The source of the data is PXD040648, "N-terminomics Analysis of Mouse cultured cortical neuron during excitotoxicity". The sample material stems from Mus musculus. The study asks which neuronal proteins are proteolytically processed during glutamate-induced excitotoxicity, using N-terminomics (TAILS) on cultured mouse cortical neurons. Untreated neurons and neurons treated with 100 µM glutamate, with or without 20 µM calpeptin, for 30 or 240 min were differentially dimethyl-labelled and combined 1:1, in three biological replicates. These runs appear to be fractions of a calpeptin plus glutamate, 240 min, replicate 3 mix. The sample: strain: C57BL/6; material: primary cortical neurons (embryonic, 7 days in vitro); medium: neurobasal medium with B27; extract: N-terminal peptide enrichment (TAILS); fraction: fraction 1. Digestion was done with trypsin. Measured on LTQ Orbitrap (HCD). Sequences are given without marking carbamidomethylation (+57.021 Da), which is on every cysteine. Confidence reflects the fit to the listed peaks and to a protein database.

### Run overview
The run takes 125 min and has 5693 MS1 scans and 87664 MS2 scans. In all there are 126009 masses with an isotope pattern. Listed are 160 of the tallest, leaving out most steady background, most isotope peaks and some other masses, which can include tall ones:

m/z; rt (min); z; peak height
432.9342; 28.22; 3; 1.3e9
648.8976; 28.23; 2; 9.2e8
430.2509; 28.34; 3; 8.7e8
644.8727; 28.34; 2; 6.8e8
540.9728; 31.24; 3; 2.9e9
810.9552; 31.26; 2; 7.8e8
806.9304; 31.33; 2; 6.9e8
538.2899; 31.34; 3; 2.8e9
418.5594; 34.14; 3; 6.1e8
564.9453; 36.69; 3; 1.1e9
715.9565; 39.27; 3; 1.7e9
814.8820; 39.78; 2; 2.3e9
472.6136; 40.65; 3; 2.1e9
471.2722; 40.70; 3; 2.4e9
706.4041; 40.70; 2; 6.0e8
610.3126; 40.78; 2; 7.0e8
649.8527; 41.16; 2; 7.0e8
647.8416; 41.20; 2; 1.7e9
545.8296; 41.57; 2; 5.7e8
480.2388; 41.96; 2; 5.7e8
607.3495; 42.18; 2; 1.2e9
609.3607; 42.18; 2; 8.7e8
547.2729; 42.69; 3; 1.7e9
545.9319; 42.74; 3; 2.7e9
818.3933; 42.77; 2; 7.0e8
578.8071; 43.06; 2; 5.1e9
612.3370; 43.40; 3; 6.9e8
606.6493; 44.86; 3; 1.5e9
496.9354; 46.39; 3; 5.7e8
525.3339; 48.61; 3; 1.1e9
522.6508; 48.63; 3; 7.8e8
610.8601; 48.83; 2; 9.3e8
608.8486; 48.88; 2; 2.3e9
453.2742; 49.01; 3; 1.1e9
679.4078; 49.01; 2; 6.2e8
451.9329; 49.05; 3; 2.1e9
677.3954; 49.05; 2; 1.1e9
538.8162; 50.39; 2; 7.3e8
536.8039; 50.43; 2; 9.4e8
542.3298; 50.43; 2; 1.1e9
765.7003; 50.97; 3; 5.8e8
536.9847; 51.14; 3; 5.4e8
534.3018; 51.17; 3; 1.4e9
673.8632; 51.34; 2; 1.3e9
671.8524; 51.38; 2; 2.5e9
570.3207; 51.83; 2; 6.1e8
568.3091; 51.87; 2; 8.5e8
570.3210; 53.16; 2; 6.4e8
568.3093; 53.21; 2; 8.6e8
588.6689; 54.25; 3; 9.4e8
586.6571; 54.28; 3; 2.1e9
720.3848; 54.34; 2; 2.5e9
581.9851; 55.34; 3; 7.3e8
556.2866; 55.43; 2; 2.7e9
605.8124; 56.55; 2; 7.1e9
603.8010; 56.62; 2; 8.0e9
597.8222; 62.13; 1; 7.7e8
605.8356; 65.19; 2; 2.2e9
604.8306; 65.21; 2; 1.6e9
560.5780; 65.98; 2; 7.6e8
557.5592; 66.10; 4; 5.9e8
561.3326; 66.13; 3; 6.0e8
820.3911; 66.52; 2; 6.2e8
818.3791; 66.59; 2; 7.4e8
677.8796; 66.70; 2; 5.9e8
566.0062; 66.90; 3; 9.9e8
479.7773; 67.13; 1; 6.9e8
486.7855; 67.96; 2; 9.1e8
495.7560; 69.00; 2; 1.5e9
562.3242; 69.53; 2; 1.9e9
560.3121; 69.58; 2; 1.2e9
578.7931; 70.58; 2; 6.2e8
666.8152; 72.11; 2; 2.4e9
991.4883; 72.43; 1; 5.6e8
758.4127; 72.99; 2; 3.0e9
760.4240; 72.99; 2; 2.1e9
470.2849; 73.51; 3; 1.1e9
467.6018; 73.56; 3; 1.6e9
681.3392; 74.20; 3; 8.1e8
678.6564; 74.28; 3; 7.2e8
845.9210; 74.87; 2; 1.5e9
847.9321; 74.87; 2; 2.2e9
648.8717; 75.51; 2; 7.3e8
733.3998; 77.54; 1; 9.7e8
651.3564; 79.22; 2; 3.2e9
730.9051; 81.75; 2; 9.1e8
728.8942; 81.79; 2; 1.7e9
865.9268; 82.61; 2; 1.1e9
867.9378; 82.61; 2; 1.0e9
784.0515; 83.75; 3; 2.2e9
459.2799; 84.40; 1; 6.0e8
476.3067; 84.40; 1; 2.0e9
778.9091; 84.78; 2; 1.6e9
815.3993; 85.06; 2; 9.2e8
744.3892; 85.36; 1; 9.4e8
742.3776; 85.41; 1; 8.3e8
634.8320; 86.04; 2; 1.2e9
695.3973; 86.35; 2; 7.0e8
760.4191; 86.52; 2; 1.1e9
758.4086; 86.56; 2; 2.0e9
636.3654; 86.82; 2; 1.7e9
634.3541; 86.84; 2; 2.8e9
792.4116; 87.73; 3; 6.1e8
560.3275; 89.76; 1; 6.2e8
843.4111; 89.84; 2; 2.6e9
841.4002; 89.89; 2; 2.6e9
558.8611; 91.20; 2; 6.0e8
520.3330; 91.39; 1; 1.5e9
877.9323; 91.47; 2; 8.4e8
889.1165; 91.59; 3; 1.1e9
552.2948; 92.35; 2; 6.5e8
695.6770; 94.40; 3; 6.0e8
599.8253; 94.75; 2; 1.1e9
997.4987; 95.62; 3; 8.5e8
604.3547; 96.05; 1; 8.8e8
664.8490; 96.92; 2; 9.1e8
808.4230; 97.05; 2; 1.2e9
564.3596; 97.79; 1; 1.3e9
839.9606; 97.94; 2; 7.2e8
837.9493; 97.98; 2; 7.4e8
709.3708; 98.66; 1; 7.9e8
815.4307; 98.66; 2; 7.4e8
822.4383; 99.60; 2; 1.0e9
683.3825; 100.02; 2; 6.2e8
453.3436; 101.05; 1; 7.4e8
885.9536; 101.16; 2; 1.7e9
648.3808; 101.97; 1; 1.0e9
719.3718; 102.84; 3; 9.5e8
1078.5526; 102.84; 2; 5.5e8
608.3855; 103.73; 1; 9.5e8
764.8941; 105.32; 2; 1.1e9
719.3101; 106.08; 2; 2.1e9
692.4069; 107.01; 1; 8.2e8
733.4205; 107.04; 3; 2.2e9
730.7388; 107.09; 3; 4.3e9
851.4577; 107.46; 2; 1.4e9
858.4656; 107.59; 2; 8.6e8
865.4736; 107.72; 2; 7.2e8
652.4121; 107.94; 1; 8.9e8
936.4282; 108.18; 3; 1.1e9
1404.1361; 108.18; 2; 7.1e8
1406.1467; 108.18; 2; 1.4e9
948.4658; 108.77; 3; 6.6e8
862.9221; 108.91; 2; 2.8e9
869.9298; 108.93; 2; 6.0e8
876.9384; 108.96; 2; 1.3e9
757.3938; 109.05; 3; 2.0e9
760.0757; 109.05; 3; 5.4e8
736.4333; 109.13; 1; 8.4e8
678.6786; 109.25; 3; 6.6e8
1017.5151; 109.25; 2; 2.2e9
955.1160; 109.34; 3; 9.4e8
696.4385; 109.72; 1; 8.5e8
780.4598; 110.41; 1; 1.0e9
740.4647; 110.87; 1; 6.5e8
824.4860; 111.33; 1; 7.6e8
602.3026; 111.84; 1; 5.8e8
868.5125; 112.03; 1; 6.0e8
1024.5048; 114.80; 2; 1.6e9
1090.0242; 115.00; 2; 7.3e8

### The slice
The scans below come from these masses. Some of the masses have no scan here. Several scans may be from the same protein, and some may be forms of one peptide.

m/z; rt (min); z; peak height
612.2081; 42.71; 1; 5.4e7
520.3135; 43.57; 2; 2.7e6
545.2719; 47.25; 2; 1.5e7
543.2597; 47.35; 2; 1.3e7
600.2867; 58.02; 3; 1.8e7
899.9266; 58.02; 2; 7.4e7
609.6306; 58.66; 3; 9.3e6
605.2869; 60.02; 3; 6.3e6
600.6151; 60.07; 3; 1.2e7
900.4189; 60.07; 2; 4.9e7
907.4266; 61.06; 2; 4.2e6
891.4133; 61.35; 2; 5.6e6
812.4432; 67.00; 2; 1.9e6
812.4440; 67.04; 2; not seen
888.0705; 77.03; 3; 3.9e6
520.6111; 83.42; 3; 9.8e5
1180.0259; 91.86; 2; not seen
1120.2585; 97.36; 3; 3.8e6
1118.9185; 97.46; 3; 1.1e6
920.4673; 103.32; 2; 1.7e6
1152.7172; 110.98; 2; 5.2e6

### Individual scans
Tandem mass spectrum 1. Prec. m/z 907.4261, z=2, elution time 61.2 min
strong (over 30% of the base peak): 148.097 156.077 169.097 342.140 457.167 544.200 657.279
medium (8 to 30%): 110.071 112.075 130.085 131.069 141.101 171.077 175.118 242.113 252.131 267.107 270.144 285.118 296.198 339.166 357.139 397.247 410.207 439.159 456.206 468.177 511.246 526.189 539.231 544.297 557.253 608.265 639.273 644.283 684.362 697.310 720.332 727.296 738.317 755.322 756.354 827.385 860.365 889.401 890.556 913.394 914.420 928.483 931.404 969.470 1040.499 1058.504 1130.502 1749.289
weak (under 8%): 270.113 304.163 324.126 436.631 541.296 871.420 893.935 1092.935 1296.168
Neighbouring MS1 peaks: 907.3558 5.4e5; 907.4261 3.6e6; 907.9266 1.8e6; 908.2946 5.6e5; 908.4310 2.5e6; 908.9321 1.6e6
Assignment: LPATSAE[+14.0157]SESAVISDGEH (tentative, 55%)
Source protein: Hydroxymethylglutaryl-CoA synthase, cytoplasmic (Hmgcs1, Q8JZK9) (or a close relative), if the peptide is right
Annotated peaks: y1 (156.077), y2 (285.118), y3 (342.140), y4 (457.167), y5 (544.200), y6 (657.279), y7 (756.354), y8 (827.385), y9 (914.420), y11 (1130.502), b6 (541.296), b7 (684.362), b11 (1058.504), y2-H2O (267.107), y3-H2O (324.126), y4-H2O (439.159), y5-H2O (526.189), y6-H2O (639.273), b10-H2O (969.470), b11-H2O (1040.499), int(PA-CO) (141.101), int(PA) (169.097), int(PAT) (270.144), imm(H) (110.071)

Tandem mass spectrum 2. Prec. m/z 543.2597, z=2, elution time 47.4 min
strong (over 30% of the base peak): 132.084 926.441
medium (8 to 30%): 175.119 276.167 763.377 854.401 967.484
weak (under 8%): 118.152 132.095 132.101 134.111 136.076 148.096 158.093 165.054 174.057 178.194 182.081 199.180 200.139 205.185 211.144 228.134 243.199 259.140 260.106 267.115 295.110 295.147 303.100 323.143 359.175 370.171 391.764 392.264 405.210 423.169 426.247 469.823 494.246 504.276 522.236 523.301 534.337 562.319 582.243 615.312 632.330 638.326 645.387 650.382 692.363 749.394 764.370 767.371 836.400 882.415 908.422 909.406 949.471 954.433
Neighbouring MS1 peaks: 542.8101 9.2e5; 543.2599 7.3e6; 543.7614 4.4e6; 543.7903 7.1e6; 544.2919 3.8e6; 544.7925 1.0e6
Assignment: [+28.0313]-MYMQVETR (fairly confident, 90%)
Source protein: Cytochrome b-245 chaperone 1 (Cybc1, Q3TYS2)
Annotated peaks: y1 (175.119), y2 (276.167), y3 (405.210), y4 (504.276), y6 (763.377), y7 (926.441), b2 (323.143), b4 (582.243), y1-NH3 (158.093), y2-NH3 (259.140), y5-NH3 (615.312), y7-NH3 (909.406), a1 (132.084), a2 (295.147), int(QV-CO) (200.139), int(QV) (228.134), int(MQ) (260.106), int(YM-CO) (267.115), int(YM) (295.110), int(MQV) (359.175), int(YMQ) (423.169), int(YMQV) (522.236), imm(Y) (136.076)

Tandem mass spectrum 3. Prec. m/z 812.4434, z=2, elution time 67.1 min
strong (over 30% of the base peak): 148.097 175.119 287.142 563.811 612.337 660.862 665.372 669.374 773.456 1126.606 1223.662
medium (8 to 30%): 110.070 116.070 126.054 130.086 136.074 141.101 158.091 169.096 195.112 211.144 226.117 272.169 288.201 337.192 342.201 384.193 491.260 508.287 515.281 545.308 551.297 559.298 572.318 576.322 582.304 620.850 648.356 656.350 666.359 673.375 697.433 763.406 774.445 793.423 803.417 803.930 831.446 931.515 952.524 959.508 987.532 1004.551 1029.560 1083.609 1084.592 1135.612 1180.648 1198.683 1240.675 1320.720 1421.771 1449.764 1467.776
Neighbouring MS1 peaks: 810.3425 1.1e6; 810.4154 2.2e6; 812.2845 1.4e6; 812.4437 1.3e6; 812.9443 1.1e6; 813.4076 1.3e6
Assignment: [+42.0106]-MLPPPPRQPPPQAR (fairly confident, 90%)
Source protein: MARVEL domain-containing protein 1 (Marveld1, Q7TQJ1)
Annotated peaks: y1 (175.119), y6 (665.372), y7 (793.423), y10 2+ (572.318), y11 (1240.675), y11 2+ (620.850), y12 2+ (669.374), b2 (287.142), b3 (384.193), b7 (831.446), b8 (959.508), b13 (1449.764), y1-NH3 (158.091), y5-NH3 (551.297), y6-NH3 (648.356), y9-NH3 (1029.560), y9-NH3 2+ (515.281), y10-NH3 (1126.606), y10-NH3 2+ (563.811), y11-NH3 (1223.662), y11-NH3 2+ (612.337), y12-NH3 (1320.720), y12-NH3 2+ (660.862), b10-H2O (1135.612), a8 (931.515), a13 (1421.771), parent-NH3 2+ (803.930), int(PP) (195.112), int(LP) (211.144), int(QP) (226.117), int(PPPQA) (491.260), int(PPPRQ) (576.322), int(PPPPRQ) (673.375)

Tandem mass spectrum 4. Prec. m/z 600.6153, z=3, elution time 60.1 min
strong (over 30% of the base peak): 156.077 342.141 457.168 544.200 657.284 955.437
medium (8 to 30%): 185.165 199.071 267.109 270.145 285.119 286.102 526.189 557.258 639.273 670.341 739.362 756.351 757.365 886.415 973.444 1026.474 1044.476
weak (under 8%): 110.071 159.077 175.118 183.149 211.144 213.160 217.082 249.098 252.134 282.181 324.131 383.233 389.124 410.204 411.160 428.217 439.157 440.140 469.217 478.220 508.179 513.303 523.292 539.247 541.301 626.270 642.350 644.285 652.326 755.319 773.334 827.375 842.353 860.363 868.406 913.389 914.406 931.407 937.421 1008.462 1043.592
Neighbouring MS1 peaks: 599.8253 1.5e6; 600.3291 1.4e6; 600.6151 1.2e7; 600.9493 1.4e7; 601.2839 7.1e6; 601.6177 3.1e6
Assignment: LPATSAESESAVISDGEH (confident, 99%)
Source protein: Hydroxymethylglutaryl-CoA synthase, cytoplasmic (Hmgcs1, Q8JZK9) (or a close relative)
Annotated peaks: y1 (156.077), y2 (285.119), y3 (342.141), y4 (457.168), y5 (544.200), y6 (657.284), y7 (756.351), b2 (211.144), b3 (282.181), b4 (383.233), b6 (541.301), b7 (670.341), b9 (886.415), b10 (973.444), b11 (1044.476), y2-H2O (267.109), y3-H2O (324.131), y4-H2O (439.157), y5-H2O (526.189), y6-H2O (639.273), b6-H2O (523.292), b7-H2O (652.326), b8-H2O (739.362), b9-H2O (868.406), b10-H2O (955.437), b11-H2O (1026.474), a2 (183.149), a6 (513.303), a7 (642.350), int(SA) (159.077), int(VI-CO) (185.165), int(ES-H2O) (199.071), int(VI) (213.160), int(ES) (217.082), int(PAT-H2O) (252.134), int(PAT) (270.145), int(PATSA) (428.217), int(PATSAE) (557.258), imm(H) (110.071)

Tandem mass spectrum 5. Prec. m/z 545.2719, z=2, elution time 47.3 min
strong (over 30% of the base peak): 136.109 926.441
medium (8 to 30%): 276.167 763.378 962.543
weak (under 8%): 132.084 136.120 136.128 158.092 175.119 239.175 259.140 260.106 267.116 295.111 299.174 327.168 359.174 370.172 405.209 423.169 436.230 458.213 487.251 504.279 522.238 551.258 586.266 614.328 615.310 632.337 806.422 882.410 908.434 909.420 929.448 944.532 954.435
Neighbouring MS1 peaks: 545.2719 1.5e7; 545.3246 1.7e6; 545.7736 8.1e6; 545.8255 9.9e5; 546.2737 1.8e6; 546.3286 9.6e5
Against scan 2, the neutral mass is about 4.02 Da heavier. The peaks in common include scan 2's y1, y2, y3, y4, y6 and y7. Shifted by that mass: scan 2's b2 to 327.168, b4 to 586.266.
Assignment: [+32.0564]-MYMQVETR (fairly confident, 90%)
Source protein: Cytochrome b-245 chaperone 1 (Cybc1, Q3TYS2)
Annotated peaks: y1 (175.119), y2 (276.167), y3 (405.209), y4 (504.279), y5 (632.337), y6 (763.378), y7 (926.441), b2 (327.168), b3 (458.213), b4 (586.266), y1-NH3 (158.092), y2-NH3 (259.140), y4-NH3 (487.251), y5-H2O (614.328), y5-NH3 (615.310), y7-H2O (908.434), y7-NH3 (909.420), a1 (136.109), a2 (299.174), int(MQ) (260.106), int(YM-CO) (267.116), int(YM) (295.111), int(MQV) (359.174), int(YMQ) (423.169), int(YMQV) (522.238)

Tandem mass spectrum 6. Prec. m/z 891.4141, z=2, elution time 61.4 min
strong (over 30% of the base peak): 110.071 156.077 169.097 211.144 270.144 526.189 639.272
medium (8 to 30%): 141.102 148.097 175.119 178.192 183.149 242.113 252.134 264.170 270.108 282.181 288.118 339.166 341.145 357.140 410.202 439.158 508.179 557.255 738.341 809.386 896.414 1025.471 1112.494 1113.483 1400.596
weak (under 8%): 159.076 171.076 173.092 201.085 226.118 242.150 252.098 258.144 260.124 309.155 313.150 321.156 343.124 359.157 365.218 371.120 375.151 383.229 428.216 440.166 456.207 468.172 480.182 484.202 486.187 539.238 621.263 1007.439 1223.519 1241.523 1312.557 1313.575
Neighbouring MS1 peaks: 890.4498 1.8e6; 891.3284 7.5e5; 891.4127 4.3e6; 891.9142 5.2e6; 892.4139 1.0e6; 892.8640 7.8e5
Assignment: LPATSAESESAVISN[-17.0265]GEH (leaning, 70%)
Source protein: Hydroxymethylglutaryl-CoA synthase, cytoplasmic (Hmgcs1, Q8JZK9), if the peptide is right
Annotated peaks: y1 (156.077), y4 (439.158), y5 (526.189), y6 (639.272), y7 (738.341), y8 (809.386), y9 (896.414), y11 (1112.494), y12 (1241.523), y12 2+ (621.263), y13 (1312.557), b2 (211.144), b3 (282.181), b4 (383.229), y5-H2O (508.179), y10-H2O (1007.439), y12-H2O (1223.519), b3-H2O (264.170), b4-H2O (365.218), a2 (183.149), int(PA-CO) (141.102), int(SA) (159.076), int(PA) (169.097), int(AT) (173.092), int(AE) (201.085), int(ATS-H2O) (242.113), int(PAT-H2O) (252.134), int(SAV) (258.144), int(ATS) (260.124), int(SAE-H2O) (270.108), int(PAT) (270.144), int(SAE) (288.118), int(SN[-17.0265]GE) (371.120), int(SAES) (375.151), int(PATSA) (428.216), int(PATSAE) (557.255), imm(H) (110.071)

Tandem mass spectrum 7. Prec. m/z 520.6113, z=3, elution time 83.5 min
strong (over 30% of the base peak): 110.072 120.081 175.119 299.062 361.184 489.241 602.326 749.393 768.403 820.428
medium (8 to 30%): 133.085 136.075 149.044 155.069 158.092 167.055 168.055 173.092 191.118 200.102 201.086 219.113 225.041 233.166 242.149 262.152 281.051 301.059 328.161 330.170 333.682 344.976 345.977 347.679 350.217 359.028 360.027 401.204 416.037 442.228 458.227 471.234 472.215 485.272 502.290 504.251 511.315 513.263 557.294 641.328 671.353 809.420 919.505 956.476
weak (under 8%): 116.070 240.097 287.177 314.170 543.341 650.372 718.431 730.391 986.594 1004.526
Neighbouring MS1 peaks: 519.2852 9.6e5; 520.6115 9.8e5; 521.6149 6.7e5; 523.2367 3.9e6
Assignment: AELQAQVAFLQGER (confident, 99%)
Source protein: Striatin-4 (Strn4, P58404)
Annotated peaks: y1 (175.119), y3 (361.184), y4 (489.241), y5 (602.326), y6 (749.393), y7 (820.428), y8 (919.505), b2 (201.086), b3 (314.170), b4 (442.228), b5 (513.263), b6 (641.328), y1-NH3 (158.092), y4-H2O (471.234), y4-NH3 (472.215), a2 (173.092), a5 (485.272), int(QAQ) (328.161), imm(F) (120.081)

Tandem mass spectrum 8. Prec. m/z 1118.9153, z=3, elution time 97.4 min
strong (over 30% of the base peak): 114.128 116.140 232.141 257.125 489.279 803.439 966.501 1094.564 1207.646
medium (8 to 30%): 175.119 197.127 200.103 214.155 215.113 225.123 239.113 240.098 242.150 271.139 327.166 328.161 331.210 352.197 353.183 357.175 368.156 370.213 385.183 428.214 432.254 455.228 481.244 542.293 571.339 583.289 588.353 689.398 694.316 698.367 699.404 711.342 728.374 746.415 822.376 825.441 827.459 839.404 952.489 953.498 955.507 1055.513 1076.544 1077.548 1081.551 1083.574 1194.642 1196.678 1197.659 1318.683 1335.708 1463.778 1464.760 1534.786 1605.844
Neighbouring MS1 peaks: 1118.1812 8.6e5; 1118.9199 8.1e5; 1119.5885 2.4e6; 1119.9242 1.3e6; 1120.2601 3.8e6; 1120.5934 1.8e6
Assignment: [+28.0313]-ITPTQQQQQIQLDAQAAQQLQYGGTVGTVGR (fairly confident, 90%)
Source protein: Toll-interacting protein (Tollip, Q9QZ06)
Annotated peaks: y1 (175.119), y2 (232.141), y3 (331.210), y4 (432.254), y5 (489.279), y6 (588.353), y7 (689.398), y8 (746.415), y9 (803.439), y10 (966.501), y11 (1094.564), y12 (1207.646), y13 (1335.708), y14 (1463.778), y15 (1534.786), y16 (1605.844), b7 (825.441), b8 (953.498), b9 (1081.551), b10 (1194.642), y2-NH3 (215.113), y11-H2O (1076.544), y11-NH3 (1077.548), y13-NH3 (1318.683), a1 (114.128), int(AQ) (200.103), int(QI-CO) (214.155), int(QI) (242.150), int(QQ) (257.125), int(AQA) (271.139), int(PTQ) (327.166), int(AQQ) (328.161), int(QLD) (357.175), int(QQQ) (385.183), int(TPTQ) (428.214), int(PTQQ) (455.228), int(PTQQQ) (583.289), int(PTQQQQ) (711.342)

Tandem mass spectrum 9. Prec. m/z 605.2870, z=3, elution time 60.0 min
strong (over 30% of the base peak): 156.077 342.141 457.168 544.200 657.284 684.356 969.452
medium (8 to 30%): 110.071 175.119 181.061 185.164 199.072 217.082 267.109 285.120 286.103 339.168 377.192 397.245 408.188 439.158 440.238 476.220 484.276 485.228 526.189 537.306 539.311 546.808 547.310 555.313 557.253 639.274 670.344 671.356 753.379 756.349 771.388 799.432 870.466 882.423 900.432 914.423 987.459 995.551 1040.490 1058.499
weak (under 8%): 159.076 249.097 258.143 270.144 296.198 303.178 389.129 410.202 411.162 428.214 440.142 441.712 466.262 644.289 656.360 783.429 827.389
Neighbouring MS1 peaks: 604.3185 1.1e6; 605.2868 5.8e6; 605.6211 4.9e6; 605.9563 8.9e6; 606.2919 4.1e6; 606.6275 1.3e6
Assignment: no reliable match

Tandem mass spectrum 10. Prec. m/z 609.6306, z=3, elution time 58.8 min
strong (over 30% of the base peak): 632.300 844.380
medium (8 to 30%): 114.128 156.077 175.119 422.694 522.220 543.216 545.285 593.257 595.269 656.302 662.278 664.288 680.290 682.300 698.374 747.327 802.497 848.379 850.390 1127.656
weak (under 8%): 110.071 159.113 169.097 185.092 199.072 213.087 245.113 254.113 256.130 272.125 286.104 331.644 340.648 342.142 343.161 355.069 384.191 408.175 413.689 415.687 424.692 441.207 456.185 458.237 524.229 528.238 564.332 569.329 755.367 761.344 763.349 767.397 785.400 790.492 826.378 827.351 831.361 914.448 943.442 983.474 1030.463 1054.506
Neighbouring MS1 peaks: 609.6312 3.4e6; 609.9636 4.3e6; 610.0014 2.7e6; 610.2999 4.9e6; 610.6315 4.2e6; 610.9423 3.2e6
Assignment: [+28.0313]-LPATSAESESAVISNGEH (fairly confident, 90%)
Source protein: Hydroxymethylglutaryl-CoA synthase, cytoplasmic (Hmgcs1, Q8JZK9)
Annotated peaks: y1 (156.077), y3 (342.142), y4 (456.185), y5 (543.216), y6 (656.302), y7 (755.367), b6 (569.329), b7 (698.374), b8 (785.400), b9 (914.448), b8-H2O (767.397), b10-H2O (983.474), b11-H2O (1054.506), a1 (114.128), imm(H) (110.071)

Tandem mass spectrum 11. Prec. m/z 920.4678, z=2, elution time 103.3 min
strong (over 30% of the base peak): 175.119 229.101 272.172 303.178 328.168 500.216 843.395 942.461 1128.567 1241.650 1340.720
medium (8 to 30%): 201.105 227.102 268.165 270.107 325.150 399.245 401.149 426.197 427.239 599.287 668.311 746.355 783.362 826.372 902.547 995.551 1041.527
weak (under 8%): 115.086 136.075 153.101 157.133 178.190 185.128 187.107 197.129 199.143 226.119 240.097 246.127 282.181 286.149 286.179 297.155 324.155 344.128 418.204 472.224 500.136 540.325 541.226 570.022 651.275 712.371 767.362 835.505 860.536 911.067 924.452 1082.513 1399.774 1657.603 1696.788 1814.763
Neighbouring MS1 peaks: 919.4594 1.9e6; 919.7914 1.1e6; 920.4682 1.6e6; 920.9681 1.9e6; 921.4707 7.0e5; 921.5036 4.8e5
Assignment: GDPMVVLSVVPGAAEDQR (confident, 99%)
Source protein: Thioredoxin domain-containing protein 15 (Txndc15, Q6P6J9)
Annotated peaks: y1 (175.119), y2 (303.178), y3 (418.204), y8 (843.395), y9 (942.461), y10 (1041.527), y11 (1128.567), y12 (1241.650), y13 (1340.720), b3 (270.107), b4 (401.149), b5 (500.216), b6 (599.287), b7 (712.371), y2-NH3 (286.149), y8-NH3 (826.372), y9-H2O (924.452), a5 (472.224), int(SV) (187.107), int(VP) (197.129), int(VV) (199.143), int(PM-CO) (201.105), int(PGA) (226.119), int(PM) (229.101), int(PGAA) (297.155), int(PMV) (328.168), int(DPM) (344.128), int(PGAAE) (426.197), int(PMVV) (427.239), int(PMVVL) (540.325), int(PGAAED) (541.226)

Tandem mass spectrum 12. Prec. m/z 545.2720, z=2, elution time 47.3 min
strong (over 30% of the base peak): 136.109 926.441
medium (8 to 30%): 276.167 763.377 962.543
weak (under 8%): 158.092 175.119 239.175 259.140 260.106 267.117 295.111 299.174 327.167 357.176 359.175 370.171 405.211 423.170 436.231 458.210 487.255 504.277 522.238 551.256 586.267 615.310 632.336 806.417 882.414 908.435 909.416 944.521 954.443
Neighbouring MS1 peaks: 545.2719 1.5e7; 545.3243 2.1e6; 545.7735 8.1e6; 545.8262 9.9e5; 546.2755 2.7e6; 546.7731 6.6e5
Same precursor as scan 5 and at about the same time. The peaks in common include scan 5's b4, y1, y2, y3, y4, y5, y6 and y7.
Assignment: [+32.0564]-MYMQVETR (fairly confident, 90%)
Source protein: Cytochrome b-245 chaperone 1 (Cybc1, Q3TYS2)
Annotated peaks: y1 (175.119), y2 (276.167), y3 (405.211), y4 (504.277), y5 (632.336), y6 (763.377), y7 (926.441), b2 (327.167), b3 (458.210), b4 (586.267), y1-NH3 (158.092), y2-NH3 (259.140), y4-NH3 (487.255), y5-NH3 (615.310), y7-H2O (908.435), y7-NH3 (909.416), a1 (136.109), a2 (299.174), int(MQ) (260.106), int(YM-CO) (267.117), int(YM) (295.111), int(QVE) (357.176), int(MQV) (359.175), int(YMQ) (423.170), int(YMQV) (522.238)

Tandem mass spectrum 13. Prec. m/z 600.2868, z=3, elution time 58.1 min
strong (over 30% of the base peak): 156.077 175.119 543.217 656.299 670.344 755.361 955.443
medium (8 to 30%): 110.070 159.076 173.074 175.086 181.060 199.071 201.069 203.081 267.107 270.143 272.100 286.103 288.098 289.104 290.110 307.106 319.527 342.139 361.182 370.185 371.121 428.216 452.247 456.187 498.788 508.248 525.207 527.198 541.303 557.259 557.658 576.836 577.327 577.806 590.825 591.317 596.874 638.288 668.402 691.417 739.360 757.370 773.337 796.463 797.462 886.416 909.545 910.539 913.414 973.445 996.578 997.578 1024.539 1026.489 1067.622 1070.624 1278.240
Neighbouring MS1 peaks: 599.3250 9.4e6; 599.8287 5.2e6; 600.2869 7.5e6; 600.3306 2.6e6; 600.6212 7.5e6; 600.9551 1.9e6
Compared with scan 10, this peptide measures about 28.03 Da lighter. Recurring here: scan 10's y1, y3, y4, y5, y6 and y7. Shifted by that mass: scan 10's b6 to 541.303, b7 to 670.344, b8 to 757.370, b9 to 886.416.
Assignment: LPATSAESESAVISNGEH (confident, 99%)
Source protein: Hydroxymethylglutaryl-CoA synthase, cytoplasmic (Hmgcs1, Q8JZK9)
Annotated peaks: y1 (156.077), y3 (342.139), y4 (456.187), y5 (543.217), y6 (656.299), y7 (755.361), b6 (541.303), b7 (670.344), b8 (757.370), b9 (886.416), b10 (973.445), y2-H2O (267.107), y5-H2O (525.207), y6-H2O (638.288), b5-H2O (452.247), b8-H2O (739.360), b10-H2O (955.443), b11-H2O (1026.489), int(SA) (159.076), int(PAT) (270.143), int(PATSA) (428.216), int(PATSAE) (557.259), imm(H) (110.070)

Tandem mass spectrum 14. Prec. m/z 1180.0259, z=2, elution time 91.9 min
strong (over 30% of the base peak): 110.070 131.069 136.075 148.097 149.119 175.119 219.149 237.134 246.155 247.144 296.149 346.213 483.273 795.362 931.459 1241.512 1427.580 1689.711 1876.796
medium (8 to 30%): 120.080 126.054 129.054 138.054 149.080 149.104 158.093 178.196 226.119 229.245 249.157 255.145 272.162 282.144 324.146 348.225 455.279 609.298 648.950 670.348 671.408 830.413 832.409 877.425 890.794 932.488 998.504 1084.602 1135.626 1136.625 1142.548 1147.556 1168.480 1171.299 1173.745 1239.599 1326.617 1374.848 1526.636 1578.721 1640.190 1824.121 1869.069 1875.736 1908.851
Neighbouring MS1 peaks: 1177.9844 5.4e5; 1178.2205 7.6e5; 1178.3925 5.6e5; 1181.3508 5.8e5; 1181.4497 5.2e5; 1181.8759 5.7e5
Assignment: unknown

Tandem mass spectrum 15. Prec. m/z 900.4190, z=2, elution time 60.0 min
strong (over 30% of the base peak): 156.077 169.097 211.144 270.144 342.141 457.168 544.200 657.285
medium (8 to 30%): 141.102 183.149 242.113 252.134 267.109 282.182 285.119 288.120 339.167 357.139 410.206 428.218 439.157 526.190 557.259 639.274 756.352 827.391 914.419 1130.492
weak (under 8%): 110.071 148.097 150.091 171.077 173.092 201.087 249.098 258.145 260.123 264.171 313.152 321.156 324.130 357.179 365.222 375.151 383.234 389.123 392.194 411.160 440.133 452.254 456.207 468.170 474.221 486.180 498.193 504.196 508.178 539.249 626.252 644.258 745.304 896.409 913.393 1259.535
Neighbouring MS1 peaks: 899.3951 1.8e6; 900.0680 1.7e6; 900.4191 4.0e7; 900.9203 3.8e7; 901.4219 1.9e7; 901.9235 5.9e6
Same neutral mass as scan 4, in a different charge state and at about the same time. The peaks in common include that scan's b4, y1, y2, y3, y4, y5, y6 and y7.
Assignment: LPATSAESESAVISDGEH (confident, 99%)
Source protein: Hydroxymethylglutaryl-CoA synthase, cytoplasmic (Hmgcs1, Q8JZK9) (or a close relative)
Annotated peaks: y1 (156.077), y2 (285.119), y3 (342.141), y4 (457.168), y5 (544.200), y6 (657.285), y7 (756.352), y8 (827.391), y9 (914.419), y11 (1130.492), y12 (1259.535), b2 (211.144), b3 (282.182), b4 (383.234), y2-H2O (267.109), y3-H2O (324.130), y4-H2O (439.157), y5-H2O (526.190), y6-H2O (639.274), y9-H2O (896.409), b3-H2O (264.171), b4-H2O (365.222), b5-H2O (452.254), a2 (183.149), int(PA-CO) (141.102), int(PA) (169.097), int(AT) (173.092), int(AE) (201.087), int(ATS-H2O) (242.113), int(PAT-H2O) (252.134), int(SAV) (258.145), int(ATS) (260.123), int(PAT) (270.144), int(SAE) (288.120), int(PATS) (357.179), int(SAES) (375.151), int(PATSAE) (557.259), imm(H) (110.071)

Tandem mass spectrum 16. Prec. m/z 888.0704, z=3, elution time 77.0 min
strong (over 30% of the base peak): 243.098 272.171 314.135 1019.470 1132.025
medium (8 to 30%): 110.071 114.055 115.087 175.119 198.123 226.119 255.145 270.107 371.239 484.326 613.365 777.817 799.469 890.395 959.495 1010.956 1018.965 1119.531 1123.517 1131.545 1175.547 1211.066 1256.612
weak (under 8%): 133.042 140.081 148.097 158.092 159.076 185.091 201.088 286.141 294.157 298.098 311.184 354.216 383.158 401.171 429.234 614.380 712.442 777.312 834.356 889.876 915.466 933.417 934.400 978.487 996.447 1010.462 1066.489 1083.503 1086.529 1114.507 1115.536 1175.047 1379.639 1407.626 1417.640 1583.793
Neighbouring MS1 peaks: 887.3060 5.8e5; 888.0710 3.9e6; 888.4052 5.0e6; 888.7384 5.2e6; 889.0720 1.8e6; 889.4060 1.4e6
Assignment: [+42.0106]-AEASPQPGRYFCHCCSVEIVPR (confident, 99%)
Source protein: E3 ubiquitin-protein ligase RNF126 (Rnf126, Q91YL2)
Annotated peaks: y1 (175.119), y2 (272.171), y3 (371.239), y4 (484.326), y5 (613.365), y6 (712.442), y7 (799.469), y8 (959.495), y9 (1119.531), y16 2+ (1018.965), y19 2+ (1175.047), b1 (114.055), b2 (243.098), b3 (314.135), b4 (401.171), y1-NH3 (158.092), y2-NH3 (255.145), y3-NH3 (354.216), y14-NH3 2+ (933.417), y16-NH3 2+ (1010.462), b4-H2O (383.158), a3 (286.141), int(AS) (159.076), int(SP) (185.091), int(PQ-CO) (198.123), int(EA) (201.088), int(PQ) (226.119), int(CH) (298.098), int(PGR) (311.184), int(SVEI) (429.234), imm(H) (110.071), imm(C(cam)) (133.042)

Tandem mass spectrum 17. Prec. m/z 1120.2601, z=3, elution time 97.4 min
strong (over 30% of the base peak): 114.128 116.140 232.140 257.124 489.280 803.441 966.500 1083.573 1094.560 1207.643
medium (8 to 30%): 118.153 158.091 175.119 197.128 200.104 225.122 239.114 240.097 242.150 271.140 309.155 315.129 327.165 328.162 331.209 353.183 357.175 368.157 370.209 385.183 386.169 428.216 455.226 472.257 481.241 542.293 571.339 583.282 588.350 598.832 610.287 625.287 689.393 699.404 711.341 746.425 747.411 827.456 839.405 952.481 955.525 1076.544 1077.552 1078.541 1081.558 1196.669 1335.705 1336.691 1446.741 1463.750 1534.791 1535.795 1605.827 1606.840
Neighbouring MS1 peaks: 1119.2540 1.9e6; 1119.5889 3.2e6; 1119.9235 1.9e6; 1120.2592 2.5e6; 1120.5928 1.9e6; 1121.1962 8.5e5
Relative to scan 8, this peptide measures about 4.03 Da heavier. The peaks in common include that scan's y9, y10, y11, y12, y13, y14, y15 and y16.
Assignment: [+32.0564]-ITPTQQQQQIQLDAQAAQQLQYGGTVGTVGR (fairly confident, 90%)
Source protein: Toll-interacting protein (Tollip, Q9QZ06)
Annotated peaks: y1 (175.119), y2 (232.140), y3 (331.209), y5 (489.280), y6 (588.350), y7 (689.393), y8 (746.425), y9 (803.441), y10 (966.500), y11 (1094.560), y12 (1207.643), y13 (1335.705), y14 (1463.750), y15 (1534.791), y16 (1605.827), y1-NH3 (158.091), y5-NH3 (472.257), y11-H2O (1076.544), y11-NH3 (1077.552), y14-NH3 (1446.741), a1 (118.153), int(AQ) (200.104), int(QI) (242.150), int(QQ) (257.124), int(AQA) (271.140), int(PTQ-H2O) (309.155), int(DAQ) (315.129), int(PTQ) (327.165), int(AQQ) (328.162), int(QLD) (357.175), int(QQI) (370.209), int(QQQ) (385.183), int(DAQA) (386.169), int(TPTQ) (428.216), int(PTQQ) (455.226), int(PTQQQ) (583.282), int(PTQQQQ) (711.341), y15 isotope (1535.795), y16 isotope (1606.840)

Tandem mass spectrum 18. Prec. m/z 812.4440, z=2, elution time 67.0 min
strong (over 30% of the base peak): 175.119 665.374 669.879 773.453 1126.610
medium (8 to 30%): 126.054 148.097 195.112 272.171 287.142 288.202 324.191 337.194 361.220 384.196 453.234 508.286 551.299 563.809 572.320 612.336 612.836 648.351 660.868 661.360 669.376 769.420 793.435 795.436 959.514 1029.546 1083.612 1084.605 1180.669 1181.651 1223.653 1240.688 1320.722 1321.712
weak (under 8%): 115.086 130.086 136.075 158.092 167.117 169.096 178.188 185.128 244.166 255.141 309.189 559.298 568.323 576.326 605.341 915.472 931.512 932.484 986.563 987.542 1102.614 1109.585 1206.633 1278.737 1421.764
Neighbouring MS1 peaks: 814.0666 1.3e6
Same precursor as scan 3 and at about the same time. Shared peaks include scan 3's b3, b8, y1, y6, y7, y10 2+, y11 and y12 2+.
Assignment: [+42.0106]-MLPPPPRQPPPQAR (confident, 99%)
Source protein: MARVEL domain-containing protein 1 (Marveld1, Q7TQJ1)
Annotated peaks: y1 (175.119), y5 (568.323), y6 (665.374), y7 (793.435), y10 2+ (572.320), y11 (1240.688), y12 2+ (669.376), b2 (287.142), b3 (384.196), b8 (959.514), y1-NH3 (158.092), y5-NH3 (551.299), y6-NH3 (648.351), y10-NH3 (1126.610), y10-NH3 2+ (563.809), y11-NH3 2+ (612.336), y12-NH3 (1320.722), y12-NH3 2+ (660.868), int(PP-CO) (167.117), int(PP) (195.112), int(PPPRQ) (576.326), y11-NH3 2+ isotope (612.836), y12 2+ isotope (669.879)

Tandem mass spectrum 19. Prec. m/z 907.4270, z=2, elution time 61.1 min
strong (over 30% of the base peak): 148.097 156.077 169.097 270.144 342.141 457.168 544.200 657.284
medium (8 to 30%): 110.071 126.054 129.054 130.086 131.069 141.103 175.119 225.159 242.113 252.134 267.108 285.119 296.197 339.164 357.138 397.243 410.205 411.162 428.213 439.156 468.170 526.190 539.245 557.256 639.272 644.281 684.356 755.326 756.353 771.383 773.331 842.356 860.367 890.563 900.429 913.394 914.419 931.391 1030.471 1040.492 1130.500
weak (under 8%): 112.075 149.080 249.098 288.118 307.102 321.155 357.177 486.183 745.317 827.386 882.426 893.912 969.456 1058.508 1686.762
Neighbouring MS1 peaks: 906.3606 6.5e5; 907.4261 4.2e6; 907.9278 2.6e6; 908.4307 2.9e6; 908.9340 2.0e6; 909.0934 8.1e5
Assignment: not identified

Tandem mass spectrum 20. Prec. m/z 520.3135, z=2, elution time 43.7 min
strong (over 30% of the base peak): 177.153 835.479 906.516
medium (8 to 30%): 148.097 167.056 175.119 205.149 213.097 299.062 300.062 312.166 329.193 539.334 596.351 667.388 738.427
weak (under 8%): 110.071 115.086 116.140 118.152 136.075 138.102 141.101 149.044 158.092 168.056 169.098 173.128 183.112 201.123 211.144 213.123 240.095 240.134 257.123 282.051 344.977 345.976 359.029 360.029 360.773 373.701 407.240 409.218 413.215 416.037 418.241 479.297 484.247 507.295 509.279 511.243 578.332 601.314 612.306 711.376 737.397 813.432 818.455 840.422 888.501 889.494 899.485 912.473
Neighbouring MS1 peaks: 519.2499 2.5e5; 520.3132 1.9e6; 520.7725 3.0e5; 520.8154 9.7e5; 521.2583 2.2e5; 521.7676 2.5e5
Assignment: [+32.0564]-TAPAAGPLPGR (fairly confident, 90%)
Source protein: Serine/threonine-protein kinase PAK 6 (Pak6, Q3ULB5)
Annotated peaks: y1 (175.119), y3 (329.193), y5 (539.334), y6 (596.351), y7 (667.388), y8 (738.427), y9 (835.479), y9 2+ (418.241), y10 (906.516), b2 (205.149), y1-NH3 (158.092), y3-NH3 (312.166), y9-NH3 (818.455), y10-NH3 (889.494), a2 (177.153), int(AP-CO) (141.101), int(AP) (169.098), int(PL) (211.144), int(APA) (240.134), int(PAAGPL) (507.295)

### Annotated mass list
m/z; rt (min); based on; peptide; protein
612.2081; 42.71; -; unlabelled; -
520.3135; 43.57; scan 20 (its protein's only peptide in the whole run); [+32.0564]-TAPAAGPLPGR; Pak6 (rests on one peptide)
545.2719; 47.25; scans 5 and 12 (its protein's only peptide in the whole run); [+32.0564]-MYMQVETR; Cybc1 (rests on one peptide)
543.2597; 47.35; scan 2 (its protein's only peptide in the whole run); [+28.0313]-MYMQVETR; Cybc1 (rests on one peptide)
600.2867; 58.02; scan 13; LPATSAESESAVISNGEH; Hmgcs1
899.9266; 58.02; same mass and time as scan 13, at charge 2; LPATSAESESAVISNGEH; Hmgcs1
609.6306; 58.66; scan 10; [+28.0313]-LPATSAESESAVISNGEH; Hmgcs1
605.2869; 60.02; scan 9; unlabelled; -
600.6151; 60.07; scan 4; LPATSAESESAVISDGEH; Hmgcs1 (or a close relative)
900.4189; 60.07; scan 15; LPATSAESESAVISDGEH; Hmgcs1 (or a close relative)
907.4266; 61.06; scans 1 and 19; LPATSAE[+14.0157]SESAVISDGEH (uncertain); Hmgcs1 (or a close relative), if the peptide is right
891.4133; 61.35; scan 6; LPATSAESESAVISN[-17.0265]GEH (uncertain); Hmgcs1, if the peptide is right
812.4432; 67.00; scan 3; [+42.0106]-MLPPPPRQPPPQAR; Marveld1
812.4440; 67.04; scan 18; [+42.0106]-MLPPPPRQPPPQAR; Marveld1
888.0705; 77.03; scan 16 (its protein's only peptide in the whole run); [+42.0106]-AEASPQPGRYFCHCCSVEIVPR; Rnf126 (rests on one peptide)
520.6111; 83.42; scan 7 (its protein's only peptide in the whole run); AELQAQVAFLQGER; Strn4 (rests on one peptide)
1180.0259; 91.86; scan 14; unlabelled; -
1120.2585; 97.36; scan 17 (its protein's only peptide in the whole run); [+32.0564]-ITPTQQQQQIQLDAQAAQQLQYGGTVGTVGR; Tollip (rests on one peptide)
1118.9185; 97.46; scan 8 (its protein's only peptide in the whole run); [+28.0313]-ITPTQQQQQIQLDAQAAQQLQYGGTVGTVGR; Tollip (rests on one peptide)
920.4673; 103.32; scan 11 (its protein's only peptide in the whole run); GDPMVVLSVVPGAAEDQR; Txndc15 (rests on one peptide)
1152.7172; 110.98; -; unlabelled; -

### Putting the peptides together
- Scans 4, 10, 13 and 15: 2 peptides of Hydroxymethylglutaryl-CoA synthase, cytoplasmic (Hmgcs1, Q8JZK9). These scans cover residues 503-520 of its 520 residues. 1 of the peptides could also come from a close relative. Scans 1 and 6 may belong here too.